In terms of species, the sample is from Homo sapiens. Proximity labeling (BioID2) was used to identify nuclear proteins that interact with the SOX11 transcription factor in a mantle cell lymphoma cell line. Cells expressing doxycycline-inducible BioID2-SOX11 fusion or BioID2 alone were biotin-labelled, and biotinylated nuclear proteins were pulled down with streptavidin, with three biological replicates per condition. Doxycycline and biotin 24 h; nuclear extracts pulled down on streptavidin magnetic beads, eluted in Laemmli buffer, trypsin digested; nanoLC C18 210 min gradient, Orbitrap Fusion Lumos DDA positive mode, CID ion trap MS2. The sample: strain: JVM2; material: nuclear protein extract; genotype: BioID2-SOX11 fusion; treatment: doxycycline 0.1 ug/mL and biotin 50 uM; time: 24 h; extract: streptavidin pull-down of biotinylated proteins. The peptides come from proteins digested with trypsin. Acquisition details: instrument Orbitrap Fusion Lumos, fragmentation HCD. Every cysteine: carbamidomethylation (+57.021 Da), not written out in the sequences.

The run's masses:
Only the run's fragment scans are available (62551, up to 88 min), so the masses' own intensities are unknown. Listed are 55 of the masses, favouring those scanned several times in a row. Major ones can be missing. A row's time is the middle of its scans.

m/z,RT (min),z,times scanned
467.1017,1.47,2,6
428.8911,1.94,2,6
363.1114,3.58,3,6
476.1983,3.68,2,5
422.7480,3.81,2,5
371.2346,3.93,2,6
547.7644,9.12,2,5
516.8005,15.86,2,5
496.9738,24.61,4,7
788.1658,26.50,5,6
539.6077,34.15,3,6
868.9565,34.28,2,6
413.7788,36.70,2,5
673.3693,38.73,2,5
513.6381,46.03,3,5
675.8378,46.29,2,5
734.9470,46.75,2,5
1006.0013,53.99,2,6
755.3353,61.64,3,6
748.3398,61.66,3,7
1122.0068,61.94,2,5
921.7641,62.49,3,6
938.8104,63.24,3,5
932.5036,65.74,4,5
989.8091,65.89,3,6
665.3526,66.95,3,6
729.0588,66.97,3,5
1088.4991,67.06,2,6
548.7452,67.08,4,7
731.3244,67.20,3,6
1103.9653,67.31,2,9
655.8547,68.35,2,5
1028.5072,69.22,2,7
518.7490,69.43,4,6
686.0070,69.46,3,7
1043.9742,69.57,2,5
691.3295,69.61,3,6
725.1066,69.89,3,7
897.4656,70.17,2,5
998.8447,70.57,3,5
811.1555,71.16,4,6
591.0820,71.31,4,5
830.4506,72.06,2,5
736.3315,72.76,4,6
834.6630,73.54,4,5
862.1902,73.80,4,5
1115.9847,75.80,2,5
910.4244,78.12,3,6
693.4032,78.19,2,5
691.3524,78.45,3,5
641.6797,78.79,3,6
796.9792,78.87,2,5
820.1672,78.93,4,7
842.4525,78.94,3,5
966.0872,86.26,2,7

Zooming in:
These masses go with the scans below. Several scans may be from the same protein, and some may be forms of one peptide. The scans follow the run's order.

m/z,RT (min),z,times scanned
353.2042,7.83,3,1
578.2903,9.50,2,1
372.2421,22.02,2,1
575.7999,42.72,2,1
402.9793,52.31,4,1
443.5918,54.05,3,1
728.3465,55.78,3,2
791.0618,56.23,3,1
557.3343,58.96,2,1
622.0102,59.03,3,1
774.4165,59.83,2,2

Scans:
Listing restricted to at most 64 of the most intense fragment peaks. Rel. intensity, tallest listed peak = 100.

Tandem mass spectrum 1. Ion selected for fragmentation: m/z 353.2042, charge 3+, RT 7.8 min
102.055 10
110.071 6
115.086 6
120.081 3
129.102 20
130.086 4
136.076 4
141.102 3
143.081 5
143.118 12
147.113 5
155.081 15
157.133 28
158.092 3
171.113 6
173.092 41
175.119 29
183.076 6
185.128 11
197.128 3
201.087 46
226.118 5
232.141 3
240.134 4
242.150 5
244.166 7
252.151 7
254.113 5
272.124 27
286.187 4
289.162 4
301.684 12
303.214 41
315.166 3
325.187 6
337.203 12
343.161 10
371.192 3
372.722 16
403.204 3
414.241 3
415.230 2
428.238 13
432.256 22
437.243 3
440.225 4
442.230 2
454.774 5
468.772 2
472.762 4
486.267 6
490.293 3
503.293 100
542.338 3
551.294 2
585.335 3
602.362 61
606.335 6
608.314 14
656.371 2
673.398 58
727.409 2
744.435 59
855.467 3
Fragment matches:
175.119 → y(1)
303.214 → y(2)
432.256 → y(3)
503.293 → y(4)
252.151 → y(4)(2+)
602.362 → y(5)
301.684 → y(5)(2+)
673.398 → y(6)
337.203 → y(6)(2+)
744.435 → y(7)
372.722 → y(7)(2+)
437.243 → y(8)(2+)
472.762 → y(9)(2+)
185.128 → b(2)
158.092 → y(1)-NH3
286.187 → y(2)-NH3
414.241 → y(3)-H2O
415.230 → y(3)-NH3
486.267 → y(4)-NH3
585.335 → y(5)-NH3
656.371 → y(6)-NH3
727.409 → y(7)-NH3
855.467 → y(8)-H2O
428.238 → y(8)-H2O(2+)
157.133 → a(2)
115.086 → internal AA-CO
143.081 → internal AA
143.118 → internal AV-CO
171.113 → internal AV
173.092 → internal AE-CO
183.076 → internal AE-H2O
201.087 → internal AE
242.150 → internal AAV
254.113 → internal AEA-H2O
272.124 → internal AEA
343.161 → internal AEAA
371.192 → internal EAAV
102.055 → E immonium
Candidate peptides:
* LAEAAVAEKR (99%)
Source protein: Integrator complex subunit 1 (INTS1, Q8N201)

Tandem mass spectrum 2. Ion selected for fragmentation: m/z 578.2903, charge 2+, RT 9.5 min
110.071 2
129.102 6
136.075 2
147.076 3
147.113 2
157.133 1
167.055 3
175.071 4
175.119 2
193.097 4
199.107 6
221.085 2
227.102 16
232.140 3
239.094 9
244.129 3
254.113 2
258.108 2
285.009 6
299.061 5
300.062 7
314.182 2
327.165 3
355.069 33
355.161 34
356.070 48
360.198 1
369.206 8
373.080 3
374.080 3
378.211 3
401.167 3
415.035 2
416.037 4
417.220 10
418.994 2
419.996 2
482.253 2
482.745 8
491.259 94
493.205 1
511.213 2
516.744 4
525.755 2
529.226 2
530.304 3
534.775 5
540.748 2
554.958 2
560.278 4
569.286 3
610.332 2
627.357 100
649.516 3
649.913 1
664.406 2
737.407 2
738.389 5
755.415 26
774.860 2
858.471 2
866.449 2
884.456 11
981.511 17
Fragment matches:
175.119 → y(1)
232.140 → y(2)
360.198 → y(3)
417.220 → y(4)
530.304 → y(5)
627.357 → y(6)
314.182 → y(6)(2+)
755.415 → y(7)
378.211 → y(7)(2+)
884.456 → y(8)
981.511 → y(9)
491.259 → y(9)(2+)
534.775 → y(10)(2+)
175.071 → b(2)
401.167 → b(4)
529.226 → b(5)
610.332 → y(6)-NH3
738.389 → y(7)-NH3
866.449 → y(8)-H2O
482.253 → y(9)-H2O(2+)
482.745 → y(9)-NH3(2+)
254.113 → b(3)-H2O
511.213 → b(5)-H2O
147.076 → a(2)
244.129 → a(3)
569.286 → precursor-H2O(2+)
199.107 → internal PE-CO
227.102 → internal PE
258.108 → internal EQ
355.161 → internal PEQ
Candidate peptides:
* SSPEQPIGQGR (99%)
Source protein: Integrator complex subunit 1 (INTS1, Q8N201)

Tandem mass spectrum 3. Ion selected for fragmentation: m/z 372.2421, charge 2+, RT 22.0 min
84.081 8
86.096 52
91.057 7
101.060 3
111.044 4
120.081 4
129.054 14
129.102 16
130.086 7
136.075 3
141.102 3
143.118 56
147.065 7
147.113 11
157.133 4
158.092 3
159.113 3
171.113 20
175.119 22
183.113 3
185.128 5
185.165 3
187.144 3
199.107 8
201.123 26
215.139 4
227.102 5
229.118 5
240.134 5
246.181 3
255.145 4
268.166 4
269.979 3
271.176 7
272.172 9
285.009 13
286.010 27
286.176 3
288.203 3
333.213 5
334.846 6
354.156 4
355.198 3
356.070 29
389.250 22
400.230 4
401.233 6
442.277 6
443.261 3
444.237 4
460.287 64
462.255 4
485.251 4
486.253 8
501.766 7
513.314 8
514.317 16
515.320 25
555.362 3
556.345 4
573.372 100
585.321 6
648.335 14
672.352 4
Fragment matches:
175.119 → y(1)
288.203 → y(2)
389.250 → y(3)
460.287 → y(4)
573.372 → y(5)
171.113 → b(2)
158.092 → y(1)-NH3
271.176 → y(2)-NH3
442.277 → y(4)-H2O
443.261 → y(4)-NH3
555.362 → y(5)-H2O
556.345 → y(5)-NH3
143.118 → a(2)
157.133 → internal IA-CO
185.128 → internal IA
187.144 → internal TL-CO
215.139 → internal TL
268.166 → internal IAT-H2O
286.176 → internal IAT
86.096 → L/I immonium
Candidate peptides:
* AVIATLR (99%)
Source protein: Integrator complex subunit 1 (INTS1, Q8N201)

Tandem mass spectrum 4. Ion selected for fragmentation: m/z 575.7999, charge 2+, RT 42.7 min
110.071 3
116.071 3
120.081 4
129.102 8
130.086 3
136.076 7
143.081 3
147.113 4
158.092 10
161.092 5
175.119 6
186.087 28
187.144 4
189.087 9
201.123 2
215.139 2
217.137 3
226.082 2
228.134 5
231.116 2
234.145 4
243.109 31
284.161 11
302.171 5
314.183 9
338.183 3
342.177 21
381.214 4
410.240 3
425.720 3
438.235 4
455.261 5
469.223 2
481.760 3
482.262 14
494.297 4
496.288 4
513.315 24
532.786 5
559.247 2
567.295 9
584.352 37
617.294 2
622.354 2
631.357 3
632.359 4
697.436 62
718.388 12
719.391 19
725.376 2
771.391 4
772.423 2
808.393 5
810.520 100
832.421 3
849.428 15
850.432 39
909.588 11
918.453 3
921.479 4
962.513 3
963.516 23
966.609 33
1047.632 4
Fragment matches:
147.113 → y(1)
234.145 → y(2)
381.214 → y(3)
494.297 → y(4)
631.357 → y(5)
718.388 → y(6)
849.428 → y(7)
962.513 → y(8)
481.760 → y(8)(2+)
189.087 → b(2)
302.171 → b(3)
129.102 → y(1)-H2O
130.086 → y(1)-NH3
284.161 → b(3)-H2O
161.092 → a(2)
110.071 → H immonium
120.081 → F immonium
Candidate peptides:
* STIMSHLFSK (90%)
Source protein: Integrator complex subunit 1 (INTS1, Q8N201)
Probable co-eluting peptide: NAGVILAPLQR [z=2] - y(1) 175.119, b(2) 186.087, b(3) 243.109, b(4) 342.177, b(5) 455.261, y(4) 513.315, y(5) 584.352, y(6) 697.436, y(7) 810.520, y(8) 909.588, y(9) 966.609

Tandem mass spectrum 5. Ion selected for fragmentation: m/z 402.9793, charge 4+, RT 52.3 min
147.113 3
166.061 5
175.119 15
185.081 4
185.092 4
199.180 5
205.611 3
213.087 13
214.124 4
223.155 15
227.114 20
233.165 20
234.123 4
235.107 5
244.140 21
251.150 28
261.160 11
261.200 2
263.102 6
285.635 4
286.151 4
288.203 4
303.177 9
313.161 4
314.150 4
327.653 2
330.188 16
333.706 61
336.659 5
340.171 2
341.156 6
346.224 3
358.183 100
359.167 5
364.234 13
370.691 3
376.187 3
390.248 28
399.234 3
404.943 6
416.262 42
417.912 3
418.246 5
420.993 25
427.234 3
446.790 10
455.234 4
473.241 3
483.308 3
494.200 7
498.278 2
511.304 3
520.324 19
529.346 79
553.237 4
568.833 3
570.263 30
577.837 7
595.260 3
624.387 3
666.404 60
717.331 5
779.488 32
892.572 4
Fragment matches:
175.119 → y(1)
303.177 → y(2)
416.262 → y(3)
529.346 → y(4)
666.404 → y(5)
333.706 → y(5)(2+)
779.488 → y(6)
390.248 → y(6)(2+)
892.572 → y(7)
446.790 → y(7)(2+)
520.324 → y(8)(2+)
577.837 → y(9)(2+)
417.912 → y(10)(3+)
244.140 → b(2)
358.183 → b(3)
455.234 → b(4)
570.263 → b(5)
285.635 → b(5)(2+)
717.331 → b(6)
359.167 → b(6)(2+)
286.151 → y(2)-NH3
399.234 → y(3)-NH3
568.833 → y(9)-H2O(2+)
227.114 → b(2)-NH3
340.171 → b(3)-H2O
341.156 → b(3)-NH3
553.237 → b(5)-NH3
330.188 → a(3)
185.092 → internal PD-CO
213.087 → internal PD
223.155 → internal LH-CO
233.165 → internal FL-CO
235.107 → internal DF-CO
251.150 → internal LH
261.160 → internal FL
263.102 → internal DF
364.234 → internal LLH
376.187 → internal DFL
473.241 → internal PDFL
511.304 → internal FLLH
418.246 → y(10)(3+) M+1
Candidate peptides:
* SRNPDFLLHIIQR (99%)
Source protein: Integrator complex subunit 1 (INTS1, Q8N201)

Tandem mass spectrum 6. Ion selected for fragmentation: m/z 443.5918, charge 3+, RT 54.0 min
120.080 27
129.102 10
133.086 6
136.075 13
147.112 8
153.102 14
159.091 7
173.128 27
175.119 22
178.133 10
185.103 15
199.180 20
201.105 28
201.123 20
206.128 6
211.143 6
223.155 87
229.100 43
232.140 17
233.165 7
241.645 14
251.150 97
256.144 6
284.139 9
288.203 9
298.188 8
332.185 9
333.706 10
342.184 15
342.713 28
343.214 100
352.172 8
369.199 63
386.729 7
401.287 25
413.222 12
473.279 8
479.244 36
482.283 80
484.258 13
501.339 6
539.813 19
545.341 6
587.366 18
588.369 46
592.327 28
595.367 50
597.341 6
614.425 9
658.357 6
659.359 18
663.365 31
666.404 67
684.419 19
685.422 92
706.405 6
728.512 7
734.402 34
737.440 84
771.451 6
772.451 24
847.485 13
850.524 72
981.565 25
Fragment matches:
175.119 → y(1)
232.140 → y(2)
369.199 → y(3)
185.103 → y(3)(2+)
482.283 → y(4)
241.645 → y(4)(2+)
595.367 → y(5)
298.188 → y(5)(2+)
666.404 → y(6)
333.706 → y(6)(2+)
737.440 → y(7)
850.524 → y(8)
981.565 → y(9)
539.813 → y(10)(2+)
251.150 → b(2)
479.244 → b(4)
592.327 → b(5)
663.365 → b(6)
332.185 → b(6)(2+)
734.402 → b(7)
847.485 → b(8)
352.172 → y(3)-NH3
223.155 → a(2)
706.405 → a(7)
201.105 → internal PM-CO
211.143 → internal LP
229.100 → internal PM
342.184 → internal LPM
413.222 → internal PMIA
Candidate peptides:
* HLPMIAALLHGR (99%)
Source protein: Integrator complex subunit 1 (INTS1, Q8N201)
Probable co-eluting peptide: ISPWLLR [z=2] - b(2) 201.123, y(2) 288.203, y(3) 401.287, b(4) 484.258, y(4) 587.366, b(5) 597.341, y(5) 684.419, y(6) 771.451

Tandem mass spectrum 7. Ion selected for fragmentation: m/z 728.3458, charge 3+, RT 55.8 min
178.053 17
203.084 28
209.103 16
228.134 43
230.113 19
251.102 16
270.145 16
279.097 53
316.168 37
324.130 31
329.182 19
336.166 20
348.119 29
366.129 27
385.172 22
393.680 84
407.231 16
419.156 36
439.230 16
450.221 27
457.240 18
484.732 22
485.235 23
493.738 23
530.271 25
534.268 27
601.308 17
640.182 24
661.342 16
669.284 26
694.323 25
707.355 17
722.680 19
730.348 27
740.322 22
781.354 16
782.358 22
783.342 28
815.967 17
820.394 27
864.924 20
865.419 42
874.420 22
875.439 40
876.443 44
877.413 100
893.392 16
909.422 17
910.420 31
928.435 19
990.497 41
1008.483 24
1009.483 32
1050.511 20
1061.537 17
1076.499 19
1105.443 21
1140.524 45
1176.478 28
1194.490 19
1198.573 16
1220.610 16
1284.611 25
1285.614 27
Fragment matches:
407.231 → y(3)
1050.511 → y(9)
1284.611 → y(11)
209.103 → b(2)
324.130 → b(3)
534.268 → b(5)
336.166 → b(6)(2+)
393.680 → b(7)(2+)
450.221 → b(8)(2+)
493.738 → b(9)(2+)
1220.610 → y(11)-CH4SO
484.732 → b(9)-H2O(2+)
722.680 → precursor-NH3(3+)
485.235 → b(9)-H2O(2+) M+1
1285.614 → y(11) M+1
Candidate peptides:
* HADPLHDLSFDNSDLVM(+15.99)LK (90%)
Source protein: Integrator complex subunit 1 (INTS1, Q8N201)

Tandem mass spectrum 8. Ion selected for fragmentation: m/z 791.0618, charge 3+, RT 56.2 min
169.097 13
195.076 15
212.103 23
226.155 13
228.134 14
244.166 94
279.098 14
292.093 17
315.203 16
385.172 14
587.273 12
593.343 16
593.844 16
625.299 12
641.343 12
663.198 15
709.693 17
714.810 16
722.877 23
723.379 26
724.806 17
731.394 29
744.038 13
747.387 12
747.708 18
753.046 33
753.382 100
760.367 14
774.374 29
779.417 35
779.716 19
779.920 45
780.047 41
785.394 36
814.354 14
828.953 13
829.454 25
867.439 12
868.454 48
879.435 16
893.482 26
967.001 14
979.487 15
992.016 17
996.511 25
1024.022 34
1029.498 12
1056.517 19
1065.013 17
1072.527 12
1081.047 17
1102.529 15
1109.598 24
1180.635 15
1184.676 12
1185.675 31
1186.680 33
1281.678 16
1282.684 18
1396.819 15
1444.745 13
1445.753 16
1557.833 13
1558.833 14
Fragment matches:
244.166 → y(2)
315.203 → y(3)
731.394 → y(7)
868.454 → y(8)
996.511 → y(9)
1109.598 → y(10)
1180.635 → y(11)
1281.678 → y(12)
641.343 → y(12)(2+)
1444.745 → y(13)
722.877 → y(13)(2+)
1557.833 → y(14)
779.417 → y(14)(2+)
828.953 → y(15)(2+)
753.046 → y(20)(3+)
212.103 → b(2)
814.354 → b(7)
226.155 → y(2)-H2O
979.487 → y(9)-NH3
195.076 → b(2)-NH3
785.394 → precursor-NH3(3+)
723.379 → y(13)(2+) M+1
779.920 → y(14)(2+) M+1
829.454 → y(15)(2+) M+1
1282.684 → y(12) M+1
1445.753 → y(13) M+1
1558.833 → y(14) M+1
Candidate peptides:
* NPNNM(+15.99)QVLYTALQHSSELAPK (99%)
Source protein: Integrator complex subunit 1 (INTS1, Q8N201)

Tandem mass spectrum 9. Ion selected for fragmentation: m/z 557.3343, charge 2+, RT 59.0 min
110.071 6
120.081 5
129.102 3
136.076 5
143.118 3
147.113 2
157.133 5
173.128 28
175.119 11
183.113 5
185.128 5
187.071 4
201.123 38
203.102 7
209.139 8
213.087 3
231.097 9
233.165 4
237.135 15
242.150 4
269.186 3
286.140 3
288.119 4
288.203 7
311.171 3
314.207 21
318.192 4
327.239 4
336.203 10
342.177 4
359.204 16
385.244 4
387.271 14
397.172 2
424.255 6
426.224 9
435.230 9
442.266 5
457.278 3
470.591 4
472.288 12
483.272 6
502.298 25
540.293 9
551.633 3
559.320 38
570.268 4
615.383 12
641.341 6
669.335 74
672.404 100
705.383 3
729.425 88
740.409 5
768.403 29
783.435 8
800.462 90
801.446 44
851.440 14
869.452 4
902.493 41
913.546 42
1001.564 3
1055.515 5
Fragment matches:
175.119 → y(1)
359.204 → y(3)
472.288 → y(4)
559.320 → y(5)
672.404 → y(6)
729.425 → y(7)
800.462 → y(8)
913.546 → y(9)
457.278 → y(9)(2+)
201.123 → b(2)
314.207 → b(3)
385.244 → b(4)
442.266 → b(5)
342.177 → y(3)-NH3
783.435 → y(8)-NH3
183.113 → b(2)-H2O
424.255 → b(5)-H2O
173.128 → a(2)
157.133 → internal LA-CO
185.128 → internal LA
242.150 → internal LAG
Candidate peptides:
* SLLAGLSLPSR (99%)
Source protein: Integrator complex subunit 1 (INTS1, Q8N201)
Probable co-eluting peptide: HVVFGEVTEGLDVLR [z=3] - b(2) 237.135, y(2) 288.203, b(3) 336.203, y(3) 387.271, b(4) 483.272, y(4) 502.298, b(5) 540.293, y(5) 615.383, b(6) 669.335, b(7) 768.403, y(7) 801.446, b(8) 869.452, y(8) 902.493, y(9) 1001.564, b(10) 1055.515

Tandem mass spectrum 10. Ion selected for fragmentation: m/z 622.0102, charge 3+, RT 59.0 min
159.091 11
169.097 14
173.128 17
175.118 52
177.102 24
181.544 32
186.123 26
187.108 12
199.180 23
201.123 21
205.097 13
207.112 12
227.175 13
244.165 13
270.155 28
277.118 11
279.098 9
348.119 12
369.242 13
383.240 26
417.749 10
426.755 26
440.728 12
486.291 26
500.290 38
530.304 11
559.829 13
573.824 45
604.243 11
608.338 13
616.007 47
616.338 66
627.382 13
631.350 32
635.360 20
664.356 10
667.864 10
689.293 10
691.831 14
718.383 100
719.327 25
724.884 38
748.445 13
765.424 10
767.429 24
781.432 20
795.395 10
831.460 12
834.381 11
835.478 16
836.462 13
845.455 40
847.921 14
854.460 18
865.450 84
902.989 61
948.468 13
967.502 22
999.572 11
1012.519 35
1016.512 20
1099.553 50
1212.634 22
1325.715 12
Fragment matches:
175.118 → y(1)
530.304 → y(4)
631.350 → y(5)
718.383 → y(6)
865.450 → y(7)
1012.519 → y(8)
1099.553 → y(9)
1212.634 → y(10)
1325.715 → y(11)
854.460 → y(14)(2+)
270.155 → b(4)(2+)
383.240 → b(6)(2+)
426.755 → b(7)(2+)
999.572 → b(8)
500.290 → b(8)(2+)
573.824 → b(9)(2+)
667.864 → b(11)(2+)
724.884 → b(12)(2+)
781.432 → b(13)(2+)
845.455 → b(14)(2+)
635.360 → b(5)-NH3
748.445 → b(6)-NH3
835.478 → b(7)-NH3
417.749 → b(7)-H2O(2+)
608.338 → b(10)-H2O(2+)
616.007 → precursor-H2O(3+)
616.338 → precursor-NH3(3+)
173.128 → internal LS-CO
199.180 → internal IL-CO
201.123 → internal LS
227.175 → internal IL
Candidate peptides:
* RRPEILSFFSTNLQR (99%)
Source protein: Integrator complex subunit 1 (INTS1, Q8N201)

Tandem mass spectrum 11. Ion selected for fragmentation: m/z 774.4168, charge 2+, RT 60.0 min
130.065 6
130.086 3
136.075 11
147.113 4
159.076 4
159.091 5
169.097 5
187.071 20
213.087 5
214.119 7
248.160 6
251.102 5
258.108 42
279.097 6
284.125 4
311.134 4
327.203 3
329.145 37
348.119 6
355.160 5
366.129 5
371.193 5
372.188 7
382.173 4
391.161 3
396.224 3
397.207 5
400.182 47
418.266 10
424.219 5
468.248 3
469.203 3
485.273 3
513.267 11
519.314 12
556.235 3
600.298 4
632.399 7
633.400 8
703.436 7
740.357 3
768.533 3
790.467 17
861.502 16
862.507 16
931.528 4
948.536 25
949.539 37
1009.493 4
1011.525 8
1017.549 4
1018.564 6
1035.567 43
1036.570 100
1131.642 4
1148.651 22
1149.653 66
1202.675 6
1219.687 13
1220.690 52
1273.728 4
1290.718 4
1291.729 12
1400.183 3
Fragment matches:
147.113 → y(1)
248.160 → y(2)
418.266 → y(4)
519.314 → y(5)
632.399 → y(6)
703.436 → y(7)
790.467 → y(8)
861.502 → y(9)
948.536 → y(10)
1035.567 → y(11)
1148.651 → y(12)
1219.687 → y(13)
1290.718 → y(14)
187.071 → b(2)
258.108 → b(3)
329.145 → b(4)
400.182 → b(5)
513.267 → b(6)
600.298 → b(7)
130.086 → y(1)-NH3
1017.549 → y(11)-H2O
311.134 → b(4)-H2O
382.173 → b(5)-H2O
740.357 → b(9)-H2O
159.076 → a(2)
372.188 → a(5)
485.273 → a(6)
214.119 → internal AAA
327.203 → internal AAAL
862.507 → y(9) M+1
Candidate peptides:
* DAAAALSSASALTGLTK (99%)
Source protein: Integrator complex subunit 1 (INTS1, Q8N201)

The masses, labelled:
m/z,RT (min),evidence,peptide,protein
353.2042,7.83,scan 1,LAEAAVAEKR,INTS1
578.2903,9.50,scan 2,SSPEQPIGQGR,INTS1
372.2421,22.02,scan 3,AVIATLR,INTS1
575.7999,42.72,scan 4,STIMSHLFSK,INTS1
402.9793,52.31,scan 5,SRNPDFLLHIIQR,INTS1
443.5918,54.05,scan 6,HLPMIAALLHGR,INTS1
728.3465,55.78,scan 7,HADPLHDLSFDNSDLVM(+15.99)LK,INTS1
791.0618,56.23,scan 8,NPNNM(+15.99)QVLYTALQHSSELAPK,INTS1
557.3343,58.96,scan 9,SLLAGLSLPSR,INTS1
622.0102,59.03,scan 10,RRPEILSFFSTNLQR,INTS1
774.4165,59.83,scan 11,DAAAALSSASALTGLTK,INTS1

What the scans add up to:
- Scans 1, 2, 3, 4, 5, 6, 7, 8, 9, 10 and 11: 11 peptides of Integrator complex subunit 1 (INTS1, Q8N201). These scans cover residues 60-76, 92-101, 455-475, 869-881, 1097-1106, 1326-1336, 1523-1529, 1880-1891, 1981-2010 and 2076-2090 of its 2190 residues.